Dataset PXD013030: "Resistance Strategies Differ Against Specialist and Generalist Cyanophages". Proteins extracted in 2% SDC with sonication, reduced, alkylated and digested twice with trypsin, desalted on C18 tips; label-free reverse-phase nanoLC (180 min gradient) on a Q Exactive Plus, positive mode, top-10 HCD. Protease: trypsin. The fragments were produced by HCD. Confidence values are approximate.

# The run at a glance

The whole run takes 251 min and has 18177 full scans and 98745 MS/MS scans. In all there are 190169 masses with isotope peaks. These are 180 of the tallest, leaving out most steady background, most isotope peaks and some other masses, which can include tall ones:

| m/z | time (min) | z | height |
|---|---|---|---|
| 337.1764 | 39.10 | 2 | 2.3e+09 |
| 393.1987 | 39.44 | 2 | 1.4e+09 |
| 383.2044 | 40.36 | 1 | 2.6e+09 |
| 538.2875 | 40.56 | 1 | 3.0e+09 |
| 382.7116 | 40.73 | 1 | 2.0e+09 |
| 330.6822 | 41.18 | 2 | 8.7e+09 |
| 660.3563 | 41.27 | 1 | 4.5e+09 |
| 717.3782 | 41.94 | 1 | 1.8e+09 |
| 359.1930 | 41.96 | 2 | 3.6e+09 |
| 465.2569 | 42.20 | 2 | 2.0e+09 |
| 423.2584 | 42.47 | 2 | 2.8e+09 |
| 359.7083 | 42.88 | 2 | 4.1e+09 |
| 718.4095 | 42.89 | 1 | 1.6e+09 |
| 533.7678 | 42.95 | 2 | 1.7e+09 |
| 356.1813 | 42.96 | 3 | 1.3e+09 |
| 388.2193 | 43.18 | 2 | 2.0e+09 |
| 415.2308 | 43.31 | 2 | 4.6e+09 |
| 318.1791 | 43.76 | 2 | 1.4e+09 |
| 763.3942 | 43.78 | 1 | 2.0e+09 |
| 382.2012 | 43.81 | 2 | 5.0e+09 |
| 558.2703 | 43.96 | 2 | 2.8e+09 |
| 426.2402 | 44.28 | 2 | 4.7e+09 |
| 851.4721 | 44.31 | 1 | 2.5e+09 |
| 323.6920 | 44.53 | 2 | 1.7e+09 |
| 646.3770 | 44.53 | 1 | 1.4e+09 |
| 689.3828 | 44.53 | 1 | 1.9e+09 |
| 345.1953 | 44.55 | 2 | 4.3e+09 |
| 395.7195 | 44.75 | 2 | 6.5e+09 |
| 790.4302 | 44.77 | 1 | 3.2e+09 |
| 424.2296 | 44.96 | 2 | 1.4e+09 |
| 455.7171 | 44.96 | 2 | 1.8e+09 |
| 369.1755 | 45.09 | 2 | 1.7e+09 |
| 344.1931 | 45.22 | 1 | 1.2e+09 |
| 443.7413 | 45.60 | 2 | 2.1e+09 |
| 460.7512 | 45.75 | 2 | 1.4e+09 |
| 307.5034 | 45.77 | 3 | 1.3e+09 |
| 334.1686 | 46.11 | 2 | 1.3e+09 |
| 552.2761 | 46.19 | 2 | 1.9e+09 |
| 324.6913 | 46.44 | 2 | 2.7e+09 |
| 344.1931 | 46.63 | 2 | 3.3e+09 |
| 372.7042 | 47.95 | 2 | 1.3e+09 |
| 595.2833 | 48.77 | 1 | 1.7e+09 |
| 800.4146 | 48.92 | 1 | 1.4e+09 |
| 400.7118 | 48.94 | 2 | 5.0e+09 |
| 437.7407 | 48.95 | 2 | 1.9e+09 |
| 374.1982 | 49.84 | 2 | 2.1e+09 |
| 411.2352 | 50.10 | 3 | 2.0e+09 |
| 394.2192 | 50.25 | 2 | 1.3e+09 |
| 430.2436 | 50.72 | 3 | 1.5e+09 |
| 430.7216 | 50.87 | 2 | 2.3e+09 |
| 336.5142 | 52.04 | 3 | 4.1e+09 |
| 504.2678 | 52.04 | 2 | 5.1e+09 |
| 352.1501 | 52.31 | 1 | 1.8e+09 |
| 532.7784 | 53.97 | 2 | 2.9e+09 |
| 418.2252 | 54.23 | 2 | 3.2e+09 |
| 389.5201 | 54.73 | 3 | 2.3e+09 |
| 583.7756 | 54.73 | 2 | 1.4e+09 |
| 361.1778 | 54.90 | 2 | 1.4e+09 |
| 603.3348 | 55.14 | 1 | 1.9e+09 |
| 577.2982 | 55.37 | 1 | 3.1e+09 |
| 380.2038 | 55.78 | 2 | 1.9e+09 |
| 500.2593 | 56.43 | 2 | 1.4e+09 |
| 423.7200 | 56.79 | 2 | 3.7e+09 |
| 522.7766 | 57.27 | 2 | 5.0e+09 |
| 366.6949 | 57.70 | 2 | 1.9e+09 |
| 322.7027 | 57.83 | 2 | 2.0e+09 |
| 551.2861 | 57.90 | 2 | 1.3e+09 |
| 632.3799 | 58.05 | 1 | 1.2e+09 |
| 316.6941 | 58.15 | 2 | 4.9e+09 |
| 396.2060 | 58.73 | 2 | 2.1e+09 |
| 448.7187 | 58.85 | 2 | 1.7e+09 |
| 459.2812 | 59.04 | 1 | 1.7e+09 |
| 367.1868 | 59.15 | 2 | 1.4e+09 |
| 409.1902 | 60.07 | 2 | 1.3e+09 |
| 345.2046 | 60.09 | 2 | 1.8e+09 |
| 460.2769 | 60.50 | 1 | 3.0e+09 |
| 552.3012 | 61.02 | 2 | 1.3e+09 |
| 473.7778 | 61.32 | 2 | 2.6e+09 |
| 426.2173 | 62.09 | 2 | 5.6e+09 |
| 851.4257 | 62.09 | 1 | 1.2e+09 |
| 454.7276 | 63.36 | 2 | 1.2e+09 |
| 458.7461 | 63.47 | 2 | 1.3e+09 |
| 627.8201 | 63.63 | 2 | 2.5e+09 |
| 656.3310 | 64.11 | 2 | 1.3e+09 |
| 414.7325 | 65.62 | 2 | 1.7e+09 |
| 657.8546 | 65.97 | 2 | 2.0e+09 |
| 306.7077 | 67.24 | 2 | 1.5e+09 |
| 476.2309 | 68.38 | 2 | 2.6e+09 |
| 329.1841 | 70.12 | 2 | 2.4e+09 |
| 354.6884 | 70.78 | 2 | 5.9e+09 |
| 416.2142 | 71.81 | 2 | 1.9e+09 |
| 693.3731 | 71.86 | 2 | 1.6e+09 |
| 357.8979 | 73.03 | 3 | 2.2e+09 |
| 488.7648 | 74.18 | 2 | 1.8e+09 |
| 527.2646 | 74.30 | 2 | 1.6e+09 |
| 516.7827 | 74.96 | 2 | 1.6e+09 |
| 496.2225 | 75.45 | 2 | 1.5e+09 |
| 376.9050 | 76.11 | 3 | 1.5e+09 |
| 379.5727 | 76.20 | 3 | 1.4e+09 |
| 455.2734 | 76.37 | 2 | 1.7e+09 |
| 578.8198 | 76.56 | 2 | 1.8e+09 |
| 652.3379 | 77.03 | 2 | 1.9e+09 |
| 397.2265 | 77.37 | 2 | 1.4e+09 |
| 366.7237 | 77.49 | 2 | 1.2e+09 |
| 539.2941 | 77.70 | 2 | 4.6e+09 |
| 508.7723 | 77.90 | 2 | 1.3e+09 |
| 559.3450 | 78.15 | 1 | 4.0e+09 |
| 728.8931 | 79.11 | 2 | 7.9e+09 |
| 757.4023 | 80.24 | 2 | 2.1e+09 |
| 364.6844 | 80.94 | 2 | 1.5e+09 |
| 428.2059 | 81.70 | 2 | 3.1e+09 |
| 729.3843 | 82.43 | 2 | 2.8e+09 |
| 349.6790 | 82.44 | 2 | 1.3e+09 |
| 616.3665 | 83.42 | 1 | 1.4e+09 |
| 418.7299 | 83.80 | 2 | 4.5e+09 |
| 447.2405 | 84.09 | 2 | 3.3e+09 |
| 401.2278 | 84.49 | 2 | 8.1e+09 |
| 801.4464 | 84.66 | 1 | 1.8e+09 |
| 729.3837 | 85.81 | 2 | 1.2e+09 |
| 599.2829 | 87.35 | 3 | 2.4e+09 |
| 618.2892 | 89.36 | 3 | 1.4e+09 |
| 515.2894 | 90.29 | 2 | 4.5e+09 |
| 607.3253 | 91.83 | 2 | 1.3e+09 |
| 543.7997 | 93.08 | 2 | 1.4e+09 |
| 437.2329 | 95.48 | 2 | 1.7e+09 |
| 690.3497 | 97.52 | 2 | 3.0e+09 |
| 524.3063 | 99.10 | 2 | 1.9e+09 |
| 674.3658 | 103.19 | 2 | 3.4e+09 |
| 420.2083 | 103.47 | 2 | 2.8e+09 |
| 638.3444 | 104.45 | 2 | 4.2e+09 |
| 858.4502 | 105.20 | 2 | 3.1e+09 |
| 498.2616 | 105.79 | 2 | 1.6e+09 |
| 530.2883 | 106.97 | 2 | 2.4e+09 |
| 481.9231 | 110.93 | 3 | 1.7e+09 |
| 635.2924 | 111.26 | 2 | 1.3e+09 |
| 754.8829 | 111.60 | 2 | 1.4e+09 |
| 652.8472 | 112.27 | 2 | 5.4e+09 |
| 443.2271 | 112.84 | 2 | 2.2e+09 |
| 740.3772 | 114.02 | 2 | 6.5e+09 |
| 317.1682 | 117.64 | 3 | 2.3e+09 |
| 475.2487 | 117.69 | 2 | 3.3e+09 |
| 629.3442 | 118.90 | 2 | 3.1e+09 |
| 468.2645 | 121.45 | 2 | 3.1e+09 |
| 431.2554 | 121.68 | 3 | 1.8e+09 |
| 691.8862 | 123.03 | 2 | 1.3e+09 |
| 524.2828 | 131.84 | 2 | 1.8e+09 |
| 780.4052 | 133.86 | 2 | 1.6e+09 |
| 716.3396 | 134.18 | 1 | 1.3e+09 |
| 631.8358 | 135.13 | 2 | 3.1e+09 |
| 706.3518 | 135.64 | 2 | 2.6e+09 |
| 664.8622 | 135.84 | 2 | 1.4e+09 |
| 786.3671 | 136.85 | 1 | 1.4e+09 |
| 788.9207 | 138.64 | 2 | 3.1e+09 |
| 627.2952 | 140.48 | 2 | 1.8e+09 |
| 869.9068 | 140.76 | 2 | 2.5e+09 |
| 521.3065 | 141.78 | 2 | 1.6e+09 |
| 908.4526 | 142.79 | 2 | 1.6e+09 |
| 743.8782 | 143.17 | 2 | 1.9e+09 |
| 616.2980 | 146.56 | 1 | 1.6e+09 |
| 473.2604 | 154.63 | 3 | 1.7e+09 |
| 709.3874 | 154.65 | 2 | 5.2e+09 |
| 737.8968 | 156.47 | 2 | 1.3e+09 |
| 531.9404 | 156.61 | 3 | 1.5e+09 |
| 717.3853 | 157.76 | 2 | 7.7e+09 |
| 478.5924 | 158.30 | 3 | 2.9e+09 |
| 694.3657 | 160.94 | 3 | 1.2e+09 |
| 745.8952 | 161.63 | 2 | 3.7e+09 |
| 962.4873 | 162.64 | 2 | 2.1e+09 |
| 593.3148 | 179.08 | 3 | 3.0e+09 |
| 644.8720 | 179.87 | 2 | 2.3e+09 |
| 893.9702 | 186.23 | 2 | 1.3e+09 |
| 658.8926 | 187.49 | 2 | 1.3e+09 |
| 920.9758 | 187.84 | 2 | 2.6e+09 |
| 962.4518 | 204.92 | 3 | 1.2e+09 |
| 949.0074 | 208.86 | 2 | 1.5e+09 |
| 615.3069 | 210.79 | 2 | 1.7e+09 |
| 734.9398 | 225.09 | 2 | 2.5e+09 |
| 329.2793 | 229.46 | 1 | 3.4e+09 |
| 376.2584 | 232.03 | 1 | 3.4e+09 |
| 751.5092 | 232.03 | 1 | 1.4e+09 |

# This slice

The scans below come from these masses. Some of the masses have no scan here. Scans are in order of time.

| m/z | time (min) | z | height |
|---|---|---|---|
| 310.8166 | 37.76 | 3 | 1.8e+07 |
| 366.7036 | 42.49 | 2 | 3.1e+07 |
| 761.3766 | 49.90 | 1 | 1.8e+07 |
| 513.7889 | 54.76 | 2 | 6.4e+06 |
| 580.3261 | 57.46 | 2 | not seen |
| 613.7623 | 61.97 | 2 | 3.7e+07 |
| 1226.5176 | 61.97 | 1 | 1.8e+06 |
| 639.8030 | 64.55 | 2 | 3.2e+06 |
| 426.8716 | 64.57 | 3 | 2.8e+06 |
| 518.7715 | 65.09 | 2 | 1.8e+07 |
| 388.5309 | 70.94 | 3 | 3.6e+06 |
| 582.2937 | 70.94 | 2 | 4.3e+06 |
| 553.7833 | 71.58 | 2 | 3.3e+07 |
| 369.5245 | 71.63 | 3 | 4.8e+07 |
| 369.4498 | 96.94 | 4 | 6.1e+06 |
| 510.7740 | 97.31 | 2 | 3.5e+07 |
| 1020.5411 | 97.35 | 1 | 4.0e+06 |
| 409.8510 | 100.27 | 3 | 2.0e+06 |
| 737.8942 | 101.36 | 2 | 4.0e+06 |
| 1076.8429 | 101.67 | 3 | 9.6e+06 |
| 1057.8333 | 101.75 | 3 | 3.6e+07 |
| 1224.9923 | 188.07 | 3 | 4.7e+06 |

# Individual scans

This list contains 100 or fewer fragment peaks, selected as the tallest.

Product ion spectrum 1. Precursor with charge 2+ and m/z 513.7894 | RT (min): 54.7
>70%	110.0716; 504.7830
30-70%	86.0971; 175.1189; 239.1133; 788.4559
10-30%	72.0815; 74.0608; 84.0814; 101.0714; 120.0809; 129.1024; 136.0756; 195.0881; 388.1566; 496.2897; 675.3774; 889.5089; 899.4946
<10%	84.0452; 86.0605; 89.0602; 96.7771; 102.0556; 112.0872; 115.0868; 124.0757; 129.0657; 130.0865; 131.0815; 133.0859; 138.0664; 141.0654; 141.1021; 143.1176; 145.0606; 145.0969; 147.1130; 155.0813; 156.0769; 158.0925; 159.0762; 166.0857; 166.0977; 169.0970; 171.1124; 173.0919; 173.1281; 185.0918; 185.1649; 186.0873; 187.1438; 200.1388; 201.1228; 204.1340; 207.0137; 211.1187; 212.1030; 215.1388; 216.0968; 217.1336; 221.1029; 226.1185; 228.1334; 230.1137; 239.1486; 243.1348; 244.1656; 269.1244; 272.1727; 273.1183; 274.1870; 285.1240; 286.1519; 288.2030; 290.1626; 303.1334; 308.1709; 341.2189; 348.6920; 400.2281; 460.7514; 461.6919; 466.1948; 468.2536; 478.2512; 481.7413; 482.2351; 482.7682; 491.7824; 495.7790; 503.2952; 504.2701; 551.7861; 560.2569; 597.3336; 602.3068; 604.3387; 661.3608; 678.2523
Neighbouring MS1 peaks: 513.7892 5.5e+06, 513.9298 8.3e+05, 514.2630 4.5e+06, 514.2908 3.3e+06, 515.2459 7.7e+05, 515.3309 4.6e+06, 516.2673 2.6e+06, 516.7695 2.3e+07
Peak annotations: 175.1189 y1, 288.2030 y2, 503.2952 y5, 604.3387 y6, 675.3774 y7, 788.4559 y8, 889.5089 y9, 239.1133 b2, 158.0925 y1-NH3, 221.1029 b2-H2O, 211.1187 a2, 504.7830 prec-H2O++, 101.0714 internal AG-CO, 129.0657 internal AG, 131.0815 internal SA-CO, 141.0654 internal SA-H2O, 143.1176 internal GI-CO, 145.0969 internal AT-CO, 155.0813 internal AT-H2O, 159.0762 internal SA, 171.1124 internal GI, 173.0919 internal AT, 187.1438 internal TL-CO, 215.1388 internal TL, 216.0968 internal SAG, 74.0608 imm(T), 86.0971 imm(L/I), 110.0716 imm(H), 112.0872 imm(R-NH3)
Peptide candidates:
#1 HTLATSAGIR	very strong, 99%

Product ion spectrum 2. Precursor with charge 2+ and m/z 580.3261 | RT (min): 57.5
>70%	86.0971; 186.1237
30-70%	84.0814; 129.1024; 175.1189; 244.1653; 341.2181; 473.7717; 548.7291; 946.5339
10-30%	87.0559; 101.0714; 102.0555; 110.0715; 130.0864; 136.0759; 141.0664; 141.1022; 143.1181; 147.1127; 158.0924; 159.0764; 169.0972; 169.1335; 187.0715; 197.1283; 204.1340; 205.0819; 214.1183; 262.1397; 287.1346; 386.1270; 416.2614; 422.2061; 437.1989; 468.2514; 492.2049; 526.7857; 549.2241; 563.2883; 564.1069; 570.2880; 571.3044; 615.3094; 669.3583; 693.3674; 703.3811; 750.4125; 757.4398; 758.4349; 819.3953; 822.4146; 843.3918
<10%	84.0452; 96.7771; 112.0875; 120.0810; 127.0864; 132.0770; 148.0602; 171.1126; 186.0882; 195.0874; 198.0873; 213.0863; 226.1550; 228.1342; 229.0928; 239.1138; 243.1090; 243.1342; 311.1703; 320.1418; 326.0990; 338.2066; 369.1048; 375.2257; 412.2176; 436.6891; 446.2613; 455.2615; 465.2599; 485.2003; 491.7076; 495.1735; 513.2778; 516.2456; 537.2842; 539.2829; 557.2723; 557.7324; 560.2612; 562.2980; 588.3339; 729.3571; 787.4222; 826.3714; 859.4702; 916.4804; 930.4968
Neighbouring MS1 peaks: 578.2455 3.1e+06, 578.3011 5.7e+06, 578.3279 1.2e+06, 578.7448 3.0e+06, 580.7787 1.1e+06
Peak annotations: 147.1127 y1, 244.1653 y2, 750.4125 y6, 946.5339 y8, 473.7717 y8++, 214.1183 b2, 311.1703 b3, 916.4804 b8, 129.1024 y1-H2O, 130.0864 y1-NH3, 226.1550 y2-H2O, 465.2599 y8-NH3++, 87.0559 a1, 186.1237 a2, 412.2176 internal PVNT, 703.3811 internal PVNTYK, 84.0814 imm(K-NH3), 136.0759 imm(Y)
Peptide candidates:
#1 NVPVNTYKPK	very strong, 98%

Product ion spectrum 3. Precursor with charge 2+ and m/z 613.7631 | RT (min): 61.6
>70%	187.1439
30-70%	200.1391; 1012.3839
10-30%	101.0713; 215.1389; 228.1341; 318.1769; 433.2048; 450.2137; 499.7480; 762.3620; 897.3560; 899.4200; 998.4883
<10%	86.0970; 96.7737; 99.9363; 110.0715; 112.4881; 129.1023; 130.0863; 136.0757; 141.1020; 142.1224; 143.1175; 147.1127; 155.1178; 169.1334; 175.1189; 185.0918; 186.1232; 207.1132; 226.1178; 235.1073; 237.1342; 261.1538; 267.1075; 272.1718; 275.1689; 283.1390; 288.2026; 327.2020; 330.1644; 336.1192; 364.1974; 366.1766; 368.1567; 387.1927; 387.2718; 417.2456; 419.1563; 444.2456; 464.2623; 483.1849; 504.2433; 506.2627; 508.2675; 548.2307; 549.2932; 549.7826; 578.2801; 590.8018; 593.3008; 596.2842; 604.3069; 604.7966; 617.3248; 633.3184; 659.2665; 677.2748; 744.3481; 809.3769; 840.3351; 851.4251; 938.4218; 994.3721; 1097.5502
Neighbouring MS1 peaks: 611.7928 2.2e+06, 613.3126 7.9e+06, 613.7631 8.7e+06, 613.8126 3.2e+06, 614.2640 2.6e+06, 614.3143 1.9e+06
Peak annotations: 147.1127 y1, 261.1538 y2, 318.1769 y3, 433.2048 y4, 548.2307 y5, 677.2748 y6, 840.3351 y7, 897.3560 y8, 1012.3839 y9, 215.1389 b2, 330.1644 b3, 129.1023 y1-H2O, 130.0863 y1-NH3, 659.2665 y6-H2O, 994.3721 y9-H2O, 187.1439 a2, 336.1192 internal DGY, 86.0970 imm(L/I), 136.0757 imm(Y)
Peptide candidates:
#1 TIDGYEDN(deam)GNK	very strong, 99%

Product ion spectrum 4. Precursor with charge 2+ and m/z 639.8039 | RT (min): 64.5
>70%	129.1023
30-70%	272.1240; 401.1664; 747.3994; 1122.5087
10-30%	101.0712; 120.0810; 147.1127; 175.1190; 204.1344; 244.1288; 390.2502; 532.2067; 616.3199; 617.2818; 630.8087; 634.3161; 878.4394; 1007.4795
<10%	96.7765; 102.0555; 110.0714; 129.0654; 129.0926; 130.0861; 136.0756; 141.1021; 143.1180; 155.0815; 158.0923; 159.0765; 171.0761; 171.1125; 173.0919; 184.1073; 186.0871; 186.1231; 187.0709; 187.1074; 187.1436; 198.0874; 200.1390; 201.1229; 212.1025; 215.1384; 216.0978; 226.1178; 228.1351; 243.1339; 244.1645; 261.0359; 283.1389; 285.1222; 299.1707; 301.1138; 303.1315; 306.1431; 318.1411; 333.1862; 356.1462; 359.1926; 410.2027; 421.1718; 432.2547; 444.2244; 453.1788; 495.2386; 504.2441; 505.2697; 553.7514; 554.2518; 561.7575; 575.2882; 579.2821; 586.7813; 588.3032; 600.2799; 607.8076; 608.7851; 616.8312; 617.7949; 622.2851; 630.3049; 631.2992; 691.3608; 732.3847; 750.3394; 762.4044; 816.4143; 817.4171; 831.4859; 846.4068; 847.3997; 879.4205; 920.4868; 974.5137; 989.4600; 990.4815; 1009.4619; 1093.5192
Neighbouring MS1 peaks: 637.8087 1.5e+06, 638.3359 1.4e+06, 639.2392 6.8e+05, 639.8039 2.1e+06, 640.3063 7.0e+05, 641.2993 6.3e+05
Peak annotations: 147.1127 y1, 390.2502 y3, 505.2697 y4, 634.3161 y5, 747.3994 y6, 878.4394 y7, 1007.4795 y8, 504.2441 y8++, 1122.5087 y9, 561.7575 y9++, 272.1240 b2, 401.1664 b3, 532.2067 b4, 130.0861 y1-NH3, 495.2386 y8-H2O++, 129.1023 a1, 244.1288 a2, 215.1384 internal LE-CO, 243.1339 internal LE, 102.0555 imm(E)
Peptide candidates:
#1 (cam)-VDEMLEDSRK	strong, 90%

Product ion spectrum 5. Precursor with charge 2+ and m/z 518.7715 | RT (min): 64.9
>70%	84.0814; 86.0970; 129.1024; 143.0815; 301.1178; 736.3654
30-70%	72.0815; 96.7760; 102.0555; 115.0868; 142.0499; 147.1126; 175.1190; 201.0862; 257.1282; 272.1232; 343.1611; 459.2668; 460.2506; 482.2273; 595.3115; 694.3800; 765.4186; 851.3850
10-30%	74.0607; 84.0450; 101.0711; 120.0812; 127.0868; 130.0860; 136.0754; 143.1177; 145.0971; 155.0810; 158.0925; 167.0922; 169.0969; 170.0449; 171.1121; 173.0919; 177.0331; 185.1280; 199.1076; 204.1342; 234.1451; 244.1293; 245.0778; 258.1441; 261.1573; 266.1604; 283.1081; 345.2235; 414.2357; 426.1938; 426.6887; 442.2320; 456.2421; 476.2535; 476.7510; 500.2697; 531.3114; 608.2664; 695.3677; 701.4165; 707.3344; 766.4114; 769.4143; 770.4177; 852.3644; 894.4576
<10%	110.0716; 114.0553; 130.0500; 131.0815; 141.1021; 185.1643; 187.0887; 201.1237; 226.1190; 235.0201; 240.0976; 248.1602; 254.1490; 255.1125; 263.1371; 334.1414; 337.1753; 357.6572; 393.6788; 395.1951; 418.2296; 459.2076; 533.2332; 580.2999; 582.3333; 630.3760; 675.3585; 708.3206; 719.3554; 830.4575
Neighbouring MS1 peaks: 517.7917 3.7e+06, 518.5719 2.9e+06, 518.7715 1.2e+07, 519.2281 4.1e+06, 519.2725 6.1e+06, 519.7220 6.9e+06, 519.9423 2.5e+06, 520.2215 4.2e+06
Peak annotations: 147.1126 y1, 248.1602 y2, 395.1951 y3, 482.2273 y4, 595.3115 y5, 694.3800 y6, 765.4186 y7, 894.4576 y8, 143.0815 b2, 272.1232 b3, 343.1611 b4, 442.2320 b5, 129.1024 y1-H2O, 130.0860 y1-NH3, 418.2296 y4-CH4SO, 531.3114 y5-CH4SO, 701.4165 y7-CH4SO, 830.4575 y8-CH4SO, 115.0868 a2, 244.1293 a3, 414.2357 a5, 72.0815 imm(V), 74.0607 imm(T), 84.0450 imm(E-H2O), 84.0814 imm(K-NH3), 86.0970 imm(L/I), 102.0555 imm(E)
Peptide candidates:
#1 AAEAVLSM(ox)TK	very strong, 99%

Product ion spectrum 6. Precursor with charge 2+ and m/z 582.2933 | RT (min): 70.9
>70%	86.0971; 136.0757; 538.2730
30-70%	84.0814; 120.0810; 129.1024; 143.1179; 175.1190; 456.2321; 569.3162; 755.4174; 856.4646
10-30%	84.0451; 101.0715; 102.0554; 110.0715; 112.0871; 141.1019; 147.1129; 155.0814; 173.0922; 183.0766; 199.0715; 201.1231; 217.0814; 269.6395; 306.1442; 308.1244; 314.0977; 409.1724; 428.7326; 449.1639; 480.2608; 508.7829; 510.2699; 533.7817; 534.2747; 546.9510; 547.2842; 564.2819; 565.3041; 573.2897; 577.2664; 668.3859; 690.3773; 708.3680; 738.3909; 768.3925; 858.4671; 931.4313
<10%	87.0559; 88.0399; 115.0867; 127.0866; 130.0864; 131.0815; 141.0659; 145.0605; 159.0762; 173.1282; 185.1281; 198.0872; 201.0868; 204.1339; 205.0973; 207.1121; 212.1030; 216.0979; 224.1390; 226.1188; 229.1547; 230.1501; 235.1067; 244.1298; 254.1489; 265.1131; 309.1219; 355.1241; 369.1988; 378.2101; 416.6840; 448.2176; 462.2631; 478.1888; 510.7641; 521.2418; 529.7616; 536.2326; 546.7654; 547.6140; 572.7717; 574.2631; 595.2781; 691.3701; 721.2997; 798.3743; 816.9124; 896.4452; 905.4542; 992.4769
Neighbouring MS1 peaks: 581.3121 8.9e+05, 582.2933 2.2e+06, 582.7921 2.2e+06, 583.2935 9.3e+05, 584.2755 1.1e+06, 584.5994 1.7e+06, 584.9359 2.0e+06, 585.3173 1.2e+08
Peak annotations: 175.1190 y1, 369.1988 y2, 456.2321 y3, 569.3162 y4, 668.3859 y5, 755.4174 y6, 378.2101 y6++, 856.4646 y7, 428.7326 y7++, 510.2699 y8++, 145.0605 b2, 308.1244 b3, 409.1724 b4, 595.2781 b6, 738.3909 y6-NH3, 478.1888 b5-H2O, 577.2664 b6-H2O, 573.2897 prec-H2O++, 86.0971 imm(L/I), 110.0715 imm(H), 112.0871 imm(R-NH3), 136.0757 imm(Y)
Peptide candidates:
#1 SGYTSVISH(cam)R	strong, 90%

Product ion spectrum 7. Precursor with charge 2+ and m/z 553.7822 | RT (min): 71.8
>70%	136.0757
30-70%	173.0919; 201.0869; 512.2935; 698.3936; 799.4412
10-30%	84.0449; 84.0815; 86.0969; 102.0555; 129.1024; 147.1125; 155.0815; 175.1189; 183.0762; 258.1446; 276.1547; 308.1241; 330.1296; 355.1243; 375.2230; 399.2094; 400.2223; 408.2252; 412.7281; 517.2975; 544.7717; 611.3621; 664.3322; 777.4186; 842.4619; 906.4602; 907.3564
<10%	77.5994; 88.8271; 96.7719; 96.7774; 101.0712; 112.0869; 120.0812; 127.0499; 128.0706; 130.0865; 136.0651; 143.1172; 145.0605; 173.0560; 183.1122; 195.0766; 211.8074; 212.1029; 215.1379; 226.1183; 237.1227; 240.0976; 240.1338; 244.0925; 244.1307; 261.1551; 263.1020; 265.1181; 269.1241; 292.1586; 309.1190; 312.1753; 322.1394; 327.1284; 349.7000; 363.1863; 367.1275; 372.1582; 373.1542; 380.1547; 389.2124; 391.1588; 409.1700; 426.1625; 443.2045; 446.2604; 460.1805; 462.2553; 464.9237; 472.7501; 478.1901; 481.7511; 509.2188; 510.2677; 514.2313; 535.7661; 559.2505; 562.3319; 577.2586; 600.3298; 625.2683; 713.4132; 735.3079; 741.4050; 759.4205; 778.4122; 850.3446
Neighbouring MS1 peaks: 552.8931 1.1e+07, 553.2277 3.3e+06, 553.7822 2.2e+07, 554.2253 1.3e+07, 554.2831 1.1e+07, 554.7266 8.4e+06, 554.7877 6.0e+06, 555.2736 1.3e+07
Relative to scan 6, this peptide measures about 57.02 Da lighter. The peaks in common include scan 6's b2, b3, b4 and y1. Shifted by that mass: that scan's y2 to 312.1753, y3 to 399.2094, y4 to 512.2935, y5 to 611.3621, y6 to 698.3936.
Peak annotations: 175.1189 y1, 312.1753 y2, 399.2094 y3, 512.2935 y4, 611.3621 y5, 698.3936 y6, 349.7000 y6++, 799.4412 y7, 400.2223 y7++, 481.7511 y8++, 510.2677 y9++, 145.0605 b2, 308.1241 b3, 409.1700 b4, 472.7501 y8-H2O++, 127.0499 b2-H2O, 391.1588 b4-H2O, 478.1901 b5-H2O, 577.2586 b6-H2O, 544.7717 prec-H2O++, 322.1394 internal GYT, 86.0969 imm(L/I), 112.0869 imm(R-NH3), 136.0757 imm(Y)
Peptide candidates:
#1 SGYTSVISHR	very strong, 99%
Looks chimeric with: AEELM(ox)AAVEK [z=2] - 147.1125 y1, 201.0869 b2, 276.1547 y2, 330.1296 b3, 375.2230 y3, 446.2604 y4, 517.2975 y5, 664.3322 y6, 777.4186 y7, 906.4602 y8

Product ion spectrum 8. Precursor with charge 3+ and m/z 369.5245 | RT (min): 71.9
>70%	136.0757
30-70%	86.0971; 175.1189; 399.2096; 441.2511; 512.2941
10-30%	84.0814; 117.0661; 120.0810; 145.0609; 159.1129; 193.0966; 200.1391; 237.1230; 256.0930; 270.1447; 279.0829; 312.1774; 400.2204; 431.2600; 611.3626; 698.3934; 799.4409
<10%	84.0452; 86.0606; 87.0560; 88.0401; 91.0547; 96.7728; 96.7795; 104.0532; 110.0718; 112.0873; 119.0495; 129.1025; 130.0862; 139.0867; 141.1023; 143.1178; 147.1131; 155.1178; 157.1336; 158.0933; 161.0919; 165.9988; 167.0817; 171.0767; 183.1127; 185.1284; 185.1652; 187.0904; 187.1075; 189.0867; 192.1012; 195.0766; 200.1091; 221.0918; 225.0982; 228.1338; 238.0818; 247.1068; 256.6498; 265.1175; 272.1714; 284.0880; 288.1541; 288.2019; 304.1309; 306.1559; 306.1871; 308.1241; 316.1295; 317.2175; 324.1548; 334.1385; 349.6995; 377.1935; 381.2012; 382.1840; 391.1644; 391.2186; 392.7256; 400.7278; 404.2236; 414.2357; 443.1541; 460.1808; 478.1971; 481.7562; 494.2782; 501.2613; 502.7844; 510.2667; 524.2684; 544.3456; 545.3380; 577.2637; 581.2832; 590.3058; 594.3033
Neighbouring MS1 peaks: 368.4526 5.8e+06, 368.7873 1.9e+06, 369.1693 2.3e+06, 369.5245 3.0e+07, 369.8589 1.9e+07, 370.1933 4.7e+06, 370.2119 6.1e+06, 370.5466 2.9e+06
Same neutral mass as scan 7, at another charge and at about the same time. The peaks in common include scan 7's y4, y5, y6, y6++, y7, y7++, y8++ and y9++.
Peak annotations: 175.1189 y1, 312.1774 y2, 399.2096 y3, 200.1091 y3++, 512.2941 y4, 256.6498 y4++, 611.3626 y5, 306.1871 y5++, 698.3934 y6, 349.6995 y6++, 799.4409 y7, 400.2204 y7++, 481.7562 y8++, 510.2667 y9++, 145.0609 b2, 308.1241 b3, 158.0933 y1-NH3, 381.2012 y3-H2O, 382.1840 y3-NH3, 494.2782 y4-H2O, 391.2186 y7-H2O++, 501.2613 y9-H2O++, 391.1644 b4-H2O, 478.1971 b5-H2O, 577.2637 b6-H2O, 117.0661 a2, 159.1129 internal SV-CO, 161.0919 internal TS-CO, 171.0767 internal TS-H2O, 187.1075 internal SV, 189.0867 internal TS, 193.0966 internal GY-CO, 221.0918 internal GY, 225.0982 internal SH, 237.1230 internal YT-CO, 247.1068 internal YT-H2O, 265.1175 internal YT, 270.1447 internal TSV-H2O, 288.1541 internal TSV, 86.0971 imm(L/I), 110.0718 imm(H), 112.0873 imm(R-NH3), 136.0757 imm(Y)
Peptide candidates:
#1 SGYTSVISHR	very strong, 99%

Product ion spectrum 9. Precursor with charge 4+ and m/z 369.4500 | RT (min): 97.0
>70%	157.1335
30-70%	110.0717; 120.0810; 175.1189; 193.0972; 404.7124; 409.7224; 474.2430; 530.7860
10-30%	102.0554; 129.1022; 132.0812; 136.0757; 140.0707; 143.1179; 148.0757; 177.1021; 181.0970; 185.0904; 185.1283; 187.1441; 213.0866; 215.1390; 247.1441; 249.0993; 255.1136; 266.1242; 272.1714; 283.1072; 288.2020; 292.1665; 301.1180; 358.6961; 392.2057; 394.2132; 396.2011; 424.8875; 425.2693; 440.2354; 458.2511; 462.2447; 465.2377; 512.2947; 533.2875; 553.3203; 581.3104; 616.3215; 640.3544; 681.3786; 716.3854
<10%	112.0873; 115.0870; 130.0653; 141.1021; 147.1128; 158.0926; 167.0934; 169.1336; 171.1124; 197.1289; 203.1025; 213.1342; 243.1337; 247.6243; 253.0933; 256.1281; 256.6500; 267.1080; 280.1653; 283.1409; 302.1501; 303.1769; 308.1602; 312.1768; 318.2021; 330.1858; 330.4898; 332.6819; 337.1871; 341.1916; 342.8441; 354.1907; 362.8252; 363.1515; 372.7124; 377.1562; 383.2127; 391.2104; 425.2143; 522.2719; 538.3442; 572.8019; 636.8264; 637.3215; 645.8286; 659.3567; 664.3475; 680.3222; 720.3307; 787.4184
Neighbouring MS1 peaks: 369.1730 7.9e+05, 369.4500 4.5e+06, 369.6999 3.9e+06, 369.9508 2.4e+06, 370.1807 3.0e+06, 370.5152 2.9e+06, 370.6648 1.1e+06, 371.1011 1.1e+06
Peak annotations: 175.1189 y1, 440.2354 y3, 553.3203 y4, 681.3786 y5, 341.1916 y5++, 409.7224 y6++, 474.2430 y7++, 530.7860 y8++, 354.1907 y8+++, 581.3104 y9++, 645.8286 y10++, 185.1283 b2, 158.0926 y1-NH3, 664.3475 y5-NH3, 332.6819 y5-NH3++, 465.2377 y7-H2O++, 522.2719 y8-NH3++, 572.8019 y9-NH3++, 636.8264 y10-H2O++, 637.3215 y10-NH3++, 157.1335 a2, 102.0554 imm(E), 110.0717 imm(H), 112.0873 imm(R-NH3)
Peptide candidates:
#1 AIETLEHQLAH(cam)R	weak, 55%

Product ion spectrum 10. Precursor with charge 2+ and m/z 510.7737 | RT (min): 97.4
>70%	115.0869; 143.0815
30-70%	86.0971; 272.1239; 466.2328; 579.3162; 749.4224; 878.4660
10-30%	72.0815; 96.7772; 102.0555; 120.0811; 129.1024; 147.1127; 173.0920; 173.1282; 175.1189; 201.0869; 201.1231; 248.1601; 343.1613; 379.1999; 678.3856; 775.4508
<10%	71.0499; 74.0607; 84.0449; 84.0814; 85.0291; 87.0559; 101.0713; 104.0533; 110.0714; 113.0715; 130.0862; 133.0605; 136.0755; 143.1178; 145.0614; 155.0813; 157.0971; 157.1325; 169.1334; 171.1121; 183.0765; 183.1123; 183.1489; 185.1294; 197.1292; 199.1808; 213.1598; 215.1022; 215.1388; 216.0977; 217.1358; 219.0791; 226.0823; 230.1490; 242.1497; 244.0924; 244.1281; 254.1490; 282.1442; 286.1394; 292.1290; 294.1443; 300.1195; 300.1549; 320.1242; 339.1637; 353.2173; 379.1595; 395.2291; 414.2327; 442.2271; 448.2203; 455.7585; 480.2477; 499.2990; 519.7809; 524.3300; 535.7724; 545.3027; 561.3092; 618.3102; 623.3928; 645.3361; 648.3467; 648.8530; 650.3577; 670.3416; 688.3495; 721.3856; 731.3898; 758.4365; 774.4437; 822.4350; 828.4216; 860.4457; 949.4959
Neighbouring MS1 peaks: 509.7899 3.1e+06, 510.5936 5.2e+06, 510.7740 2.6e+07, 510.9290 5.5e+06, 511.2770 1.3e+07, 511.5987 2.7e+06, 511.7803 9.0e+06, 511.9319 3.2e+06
Relative to scan 5, this peptide measures about 16.00 Da lighter. The peaks in common include that scan's b2, b3, b4, b5, y1 and y2. Shifted by that mass: scan 5's y3 to 379.1999, y4 to 466.2328, y5 to 579.3162, y6 to 678.3856, y7 to 749.4224.
Peak annotations: 147.1127 y1, 248.1601 y2, 379.1999 y3, 466.2328 y4, 579.3162 y5, 678.3856 y6, 749.4224 y7, 878.4660 y8, 949.4959 y9, 143.0815 b2, 272.1239 b3, 343.1613 b4, 442.2271 b5, 129.1024 y1-H2O, 130.0862 y1-NH3, 230.1490 y2-H2O, 448.2203 y4-H2O, 561.3092 y5-H2O, 860.4457 y8-H2O, 115.0869 a2, 244.1281 a3, 414.2327 a5, 143.1178 internal AV-CO, 171.1121 internal AV, 173.0920 internal AE-CO, 173.1282 internal LS-CO, 183.0765 internal AE-H2O, 183.1123 internal LS-H2O, 201.0869 internal AE, 201.1231 internal LS, 213.1598 internal VL, 219.0791 internal SM, 282.1442 internal EAV-H2O, 300.1549 internal EAV, 72.0815 imm(V), 74.0607 imm(T), 84.0449 imm(E-H2O), 84.0814 imm(K-NH3), 86.0971 imm(L/I), 102.0555 imm(E), 104.0533 imm(M)
Peptide candidates:
#1 AAEAVLSMTK	very strong, 99%

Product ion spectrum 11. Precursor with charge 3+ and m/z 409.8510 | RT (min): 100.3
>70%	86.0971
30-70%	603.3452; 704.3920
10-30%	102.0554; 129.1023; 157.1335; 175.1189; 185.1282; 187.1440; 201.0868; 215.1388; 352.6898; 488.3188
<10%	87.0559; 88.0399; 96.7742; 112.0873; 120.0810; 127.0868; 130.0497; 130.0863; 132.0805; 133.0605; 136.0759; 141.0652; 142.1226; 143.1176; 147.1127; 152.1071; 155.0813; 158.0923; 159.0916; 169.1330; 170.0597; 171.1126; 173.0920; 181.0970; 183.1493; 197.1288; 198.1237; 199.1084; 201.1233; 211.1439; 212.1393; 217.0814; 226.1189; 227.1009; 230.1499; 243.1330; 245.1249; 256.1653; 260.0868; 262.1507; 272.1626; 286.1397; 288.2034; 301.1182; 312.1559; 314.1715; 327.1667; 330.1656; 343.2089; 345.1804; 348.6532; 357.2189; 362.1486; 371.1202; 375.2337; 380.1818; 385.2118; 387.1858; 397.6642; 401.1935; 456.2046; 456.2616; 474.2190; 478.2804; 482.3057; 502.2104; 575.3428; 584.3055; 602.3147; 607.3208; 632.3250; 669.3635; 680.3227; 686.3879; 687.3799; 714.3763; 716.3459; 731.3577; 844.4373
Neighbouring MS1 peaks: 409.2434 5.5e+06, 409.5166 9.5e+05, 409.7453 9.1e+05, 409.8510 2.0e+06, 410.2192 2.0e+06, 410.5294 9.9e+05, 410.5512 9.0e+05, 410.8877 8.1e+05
Peak annotations: 147.1127 y1, 215.1388 b2, 330.1656 b3, 387.1858 b4, 129.1023 y1-H2O, 130.0863 y1-NH3, 197.1288 b2-H2O, 312.1559 b3-H2O, 187.1440 a2, 286.1397 internal IDG, 86.0971 imm(L/I), 87.0559 imm(N), 88.0399 imm(D), 102.0554 imm(E), 136.0759 imm(Y)
Peptide candidates:
#1 TIDGYEDNGNK picked at isotope +2	weak, 40%

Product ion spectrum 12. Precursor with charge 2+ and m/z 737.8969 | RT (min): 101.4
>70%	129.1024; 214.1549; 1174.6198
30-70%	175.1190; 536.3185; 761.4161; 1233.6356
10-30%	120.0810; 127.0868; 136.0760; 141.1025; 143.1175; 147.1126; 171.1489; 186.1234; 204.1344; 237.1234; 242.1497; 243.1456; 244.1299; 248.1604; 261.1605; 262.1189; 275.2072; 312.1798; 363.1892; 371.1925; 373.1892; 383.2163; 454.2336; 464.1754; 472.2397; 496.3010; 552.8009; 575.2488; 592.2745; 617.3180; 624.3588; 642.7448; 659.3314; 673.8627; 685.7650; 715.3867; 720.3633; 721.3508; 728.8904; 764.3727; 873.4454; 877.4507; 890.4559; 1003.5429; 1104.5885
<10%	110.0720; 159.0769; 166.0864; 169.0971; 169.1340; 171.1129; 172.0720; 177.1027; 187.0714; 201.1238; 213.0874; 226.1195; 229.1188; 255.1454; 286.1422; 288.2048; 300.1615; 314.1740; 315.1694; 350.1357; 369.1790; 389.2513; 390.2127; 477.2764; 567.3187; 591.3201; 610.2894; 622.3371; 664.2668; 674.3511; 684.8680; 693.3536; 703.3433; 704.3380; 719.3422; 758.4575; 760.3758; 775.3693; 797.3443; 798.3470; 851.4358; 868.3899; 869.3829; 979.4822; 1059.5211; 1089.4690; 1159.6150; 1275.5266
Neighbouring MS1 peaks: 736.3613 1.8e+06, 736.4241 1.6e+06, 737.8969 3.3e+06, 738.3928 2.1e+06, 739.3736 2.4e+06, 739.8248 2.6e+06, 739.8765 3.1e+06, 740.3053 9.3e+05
Peak annotations: 175.1190 y1, 312.1798 y2, 383.2163 y3, 496.3010 y4, 624.3588 y5, 761.4161 y6, 890.4559 y7, 1003.5429 y8, 1104.5885 y9, 552.8009 y9++, 1233.6356 y10, 617.3180 y10++, 673.8627 y11++, 242.1497 b2, 371.1925 b3, 472.2397 b4, 851.4358 b7, 979.4822 b8, 454.2336 b4-H2O, 567.3187 b5-H2O, 214.1549 a2, 728.8904 prec-H2O++, 110.0720 imm(H)
Peptide candidates:
#1 (cam)-AIETLEHQLAHR	strong, 85%

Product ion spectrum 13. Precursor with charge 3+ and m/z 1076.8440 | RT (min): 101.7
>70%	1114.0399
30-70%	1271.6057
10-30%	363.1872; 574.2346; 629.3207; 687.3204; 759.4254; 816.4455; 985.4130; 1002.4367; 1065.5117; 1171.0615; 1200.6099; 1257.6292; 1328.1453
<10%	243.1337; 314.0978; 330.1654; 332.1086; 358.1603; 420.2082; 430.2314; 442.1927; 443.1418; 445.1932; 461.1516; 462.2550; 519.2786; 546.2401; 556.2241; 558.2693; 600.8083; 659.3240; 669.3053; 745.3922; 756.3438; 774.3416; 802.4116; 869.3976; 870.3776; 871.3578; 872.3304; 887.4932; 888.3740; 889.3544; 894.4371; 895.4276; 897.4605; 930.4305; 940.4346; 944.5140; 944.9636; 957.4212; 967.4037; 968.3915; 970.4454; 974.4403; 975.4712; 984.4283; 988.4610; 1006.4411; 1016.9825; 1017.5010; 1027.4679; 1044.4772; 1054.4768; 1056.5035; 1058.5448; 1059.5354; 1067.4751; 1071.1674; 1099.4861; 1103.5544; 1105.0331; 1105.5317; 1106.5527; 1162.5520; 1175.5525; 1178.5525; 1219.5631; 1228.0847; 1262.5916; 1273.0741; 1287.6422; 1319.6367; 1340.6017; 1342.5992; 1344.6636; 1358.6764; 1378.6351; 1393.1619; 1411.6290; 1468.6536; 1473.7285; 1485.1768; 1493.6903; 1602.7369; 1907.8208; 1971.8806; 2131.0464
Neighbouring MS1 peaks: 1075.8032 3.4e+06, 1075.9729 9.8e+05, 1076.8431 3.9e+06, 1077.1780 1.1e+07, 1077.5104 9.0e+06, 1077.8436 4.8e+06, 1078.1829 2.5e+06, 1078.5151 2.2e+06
Peak annotations: 363.1872 y3, 462.2550 y4, 759.4254 y7, 1103.5544 y10, 1200.6099 y11, 600.8083 y11++, 1287.6422 y12, 1358.6764 y13, 1602.7369 y15, 894.4371 y16++, 944.9636 y17++, 1016.9825 y19++, 1065.5117 y20++, 1114.0399 y21++, 1171.0615 y22++, 1228.0847 y23++, 1271.6057 y24++, 1328.1453 y25++, 1493.6903 y28++, 243.1337 b2, 358.1603 b3, 445.1932 b4, 574.2346 b5, 687.3204 b6, 1002.4367 b9, 1099.4861 b10, 1340.6017 b13, 1056.5035 y20-H2O++, 1105.0331 y21-H2O++, 1105.5317 y21-NH3++, 1162.5520 y22-NH3++, 1219.5631 y23-NH3++, 1262.5916 y24-H2O++, 1319.6367 y25-NH3++, 1485.1768 y28-NH3++, 556.2241 b5-H2O, 669.3053 b6-H2O, 756.3438 b7-H2O, 870.3776 b8-H2O, 871.3578 b8-NH3, 984.4283 b9-H2O, 985.4130 b9-NH3, 869.3976 b16-H2O++, 1006.4411 b19-NH3++, 1054.4768 b20-H2O++, 1468.6536 b28-NH3++, 330.1654 a3, 546.2401 a5, 659.3240 a6, 974.4403 a9, 1071.1674 prec-NH3+++, 314.0978 internal EDS-H2O, 332.1086 internal EDS, 442.1927 internal PSEQ, 461.1516 internal EDSE
Peptide candidates:
#1 IEDSEISNNPPGSTK(cam)EDASPSEQPTVVSEK	moderate, 75%
#2 IEDSEISNNPPGSTKE(cam)DASPSEQPTVVSEK	very weak, 10%

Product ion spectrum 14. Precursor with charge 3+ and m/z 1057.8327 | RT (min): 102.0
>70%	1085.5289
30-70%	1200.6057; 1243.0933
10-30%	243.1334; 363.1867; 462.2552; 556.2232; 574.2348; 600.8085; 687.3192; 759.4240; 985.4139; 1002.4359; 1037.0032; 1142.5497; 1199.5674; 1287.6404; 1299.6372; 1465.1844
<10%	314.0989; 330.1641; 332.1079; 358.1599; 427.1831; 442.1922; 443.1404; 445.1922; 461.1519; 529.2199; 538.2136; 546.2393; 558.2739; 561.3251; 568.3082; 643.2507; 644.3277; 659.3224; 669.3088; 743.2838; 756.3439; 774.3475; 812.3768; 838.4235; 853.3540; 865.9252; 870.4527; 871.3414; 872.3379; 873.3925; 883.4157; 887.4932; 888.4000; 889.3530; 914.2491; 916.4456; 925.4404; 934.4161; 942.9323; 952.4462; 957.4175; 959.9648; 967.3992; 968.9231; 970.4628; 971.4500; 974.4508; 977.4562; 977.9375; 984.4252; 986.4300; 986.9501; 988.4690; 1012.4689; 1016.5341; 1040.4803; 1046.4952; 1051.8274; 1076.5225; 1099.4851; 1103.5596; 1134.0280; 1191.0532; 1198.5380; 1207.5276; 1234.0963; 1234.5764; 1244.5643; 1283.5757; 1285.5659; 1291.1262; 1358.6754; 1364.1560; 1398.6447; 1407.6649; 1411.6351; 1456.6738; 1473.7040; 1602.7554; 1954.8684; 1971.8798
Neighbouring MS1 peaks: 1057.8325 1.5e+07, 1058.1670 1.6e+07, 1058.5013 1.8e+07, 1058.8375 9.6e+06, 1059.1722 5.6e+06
Peak annotations: 363.1867 y3, 462.2552 y4, 561.3251 y5, 759.4240 y7, 887.4932 y8, 1016.5341 y9, 1103.5596 y10, 1200.6057 y11, 600.8085 y11++, 1287.6404 y12, 644.3277 y12++, 1358.6754 y13, 1473.7040 y14, 1602.7554 y15, 865.9252 y16++, 916.4456 y17++, 959.9648 y18++, 988.4690 y19++, 1037.0032 y20++, 1085.5289 y21++, 1142.5497 y22++, 1199.5674 y23++, 1243.0933 y24++, 1299.6372 y25++, 1364.1560 y26++, 1407.6649 y27++, 1465.1844 y28++, 243.1334 b2, 358.1599 b3, 445.1922 b4, 574.2348 b5, 687.3192 b6, 774.3475 b7, 888.4000 b8, 1002.4359 b9, 1099.4851 b10, 942.9323 b18++, 1971.8798 b19, 986.4300 b19++, 870.4527 y8-NH3, 1456.6738 y14-NH3, 1076.5225 y21-H2O++, 1134.0280 y22-NH3++, 1191.0532 y23-NH3++, 1234.0963 y24-H2O++, 1234.5764 y24-NH3++, 1291.1262 y25-NH3++, 1398.6447 y27-H2O++, 427.1831 b4-H2O, 556.2232 b5-H2O, 669.3088 b6-H2O, 756.3439 b7-H2O, 984.4252 b9-H2O, 985.4139 b9-NH3, 934.4161 b18-NH3++, 1954.8684 b19-NH3, 977.9375 b19-NH3++, 1198.5380 b23-NH3++, 330.1641 a3, 546.2393 a5, 659.3224 a6, 1051.8274 prec-H2O+++, 314.0989 internal EDS-H2O, 332.1079 internal EDS, 442.1922 internal PSEQ, 461.1519 internal EDSE, 568.3082 internal PPGSTK
Peptide candidates:
#1 IEDSEISNNPPGSTKEDASPSEQPTVVSEK	very strong, 99%

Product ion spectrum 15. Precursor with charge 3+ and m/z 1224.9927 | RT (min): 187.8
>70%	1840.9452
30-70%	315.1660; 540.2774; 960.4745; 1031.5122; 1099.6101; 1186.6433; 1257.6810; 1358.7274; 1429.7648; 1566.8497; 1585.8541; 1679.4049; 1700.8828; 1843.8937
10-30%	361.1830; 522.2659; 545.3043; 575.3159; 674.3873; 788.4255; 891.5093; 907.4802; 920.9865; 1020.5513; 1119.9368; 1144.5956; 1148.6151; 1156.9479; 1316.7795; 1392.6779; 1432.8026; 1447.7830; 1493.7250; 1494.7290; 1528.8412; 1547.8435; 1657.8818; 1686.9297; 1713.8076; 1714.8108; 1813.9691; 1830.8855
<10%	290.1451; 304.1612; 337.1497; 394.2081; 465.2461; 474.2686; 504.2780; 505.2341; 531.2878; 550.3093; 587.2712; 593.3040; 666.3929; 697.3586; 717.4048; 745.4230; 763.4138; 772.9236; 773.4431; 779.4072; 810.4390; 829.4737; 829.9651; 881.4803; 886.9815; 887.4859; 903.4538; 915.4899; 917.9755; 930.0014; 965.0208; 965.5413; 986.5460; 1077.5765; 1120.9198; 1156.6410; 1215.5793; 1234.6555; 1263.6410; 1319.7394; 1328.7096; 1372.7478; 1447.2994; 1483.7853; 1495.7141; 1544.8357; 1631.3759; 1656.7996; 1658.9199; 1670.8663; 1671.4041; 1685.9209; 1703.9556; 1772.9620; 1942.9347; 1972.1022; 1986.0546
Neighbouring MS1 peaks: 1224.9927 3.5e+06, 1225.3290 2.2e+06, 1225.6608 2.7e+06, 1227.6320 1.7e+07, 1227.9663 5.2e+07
Peak annotations: 304.1612 y2, 504.2780 y4, 575.3159 y5, 674.3873 y6, 1099.6101 y10, 550.3093 y10++, 1186.6433 y11, 1257.6810 y12, 1358.7274 y13, 1429.7648 y14, 1528.8412 y15, 1585.8541 y16, 1700.8828 y17, 1813.9691 y18, 1986.0546 y20, 1447.2994 y30++, 1566.8497 y33++, 1679.4049 y36++, 1119.9368 y36+++, 315.1660 b3, 540.2774 b6, 779.4072 b9, 1077.5765 b13, 1686.9297 b19, 930.0014 b21++, 1972.1022 b22, 986.5460 b22++, 394.2081 b4-H2O, 522.2659 b6-H2O, 1148.6151 b26-H2O++, 1234.6555 b28-H2O++, 1658.9199 a19, 465.2461 internal PGAPAA
Peptide candidates:
#1 SVQPGAPAAGAGLKPGDVITAIN(deam)GVATASPTQVVATVER picked at isotope +1	strong, 90%

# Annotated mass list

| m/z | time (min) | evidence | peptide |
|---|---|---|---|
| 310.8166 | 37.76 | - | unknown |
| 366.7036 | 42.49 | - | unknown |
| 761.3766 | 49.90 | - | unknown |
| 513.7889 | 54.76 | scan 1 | HTLATSAGIR |
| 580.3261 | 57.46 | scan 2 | NVPVNTYKPK |
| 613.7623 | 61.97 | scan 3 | TIDGYEDN(deam)GNK |
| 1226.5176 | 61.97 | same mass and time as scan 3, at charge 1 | TIDGYEDN(deam)GNK |
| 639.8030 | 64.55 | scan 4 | (cam)-VDEMLEDSRK |
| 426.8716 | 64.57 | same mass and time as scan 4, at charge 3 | (cam)-VDEMLEDSRK |
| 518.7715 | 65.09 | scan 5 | AAEAVLSM(ox)TK |
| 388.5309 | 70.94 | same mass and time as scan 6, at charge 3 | SGYTSVISH(cam)R |
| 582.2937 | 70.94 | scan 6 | SGYTSVISH(cam)R |
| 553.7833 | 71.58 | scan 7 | SGYTSVISHR |
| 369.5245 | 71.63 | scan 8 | SGYTSVISHR |
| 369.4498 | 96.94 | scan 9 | AIETLEHQLAH(cam)R (uncertain) |
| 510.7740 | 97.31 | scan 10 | AAEAVLSMTK |
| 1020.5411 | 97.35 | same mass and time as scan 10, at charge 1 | AAEAVLSMTK |
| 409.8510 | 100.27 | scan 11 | TIDGYEDNGNK picked at isotope +2 (only a guess) |
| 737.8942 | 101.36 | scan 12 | (cam)-AIETLEHQLAHR |
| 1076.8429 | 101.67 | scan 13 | IEDSEISNNPPGSTK(cam)EDASPSEQPTVVSEK (site uncertain) |
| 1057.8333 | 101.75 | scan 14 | IEDSEISNNPPGSTKEDASPSEQPTVVSEK |
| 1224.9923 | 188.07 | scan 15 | SVQPGAPAAGAGLKPGDVITAIN(deam)GVATASPTQVVATVER picked at isotope +1 |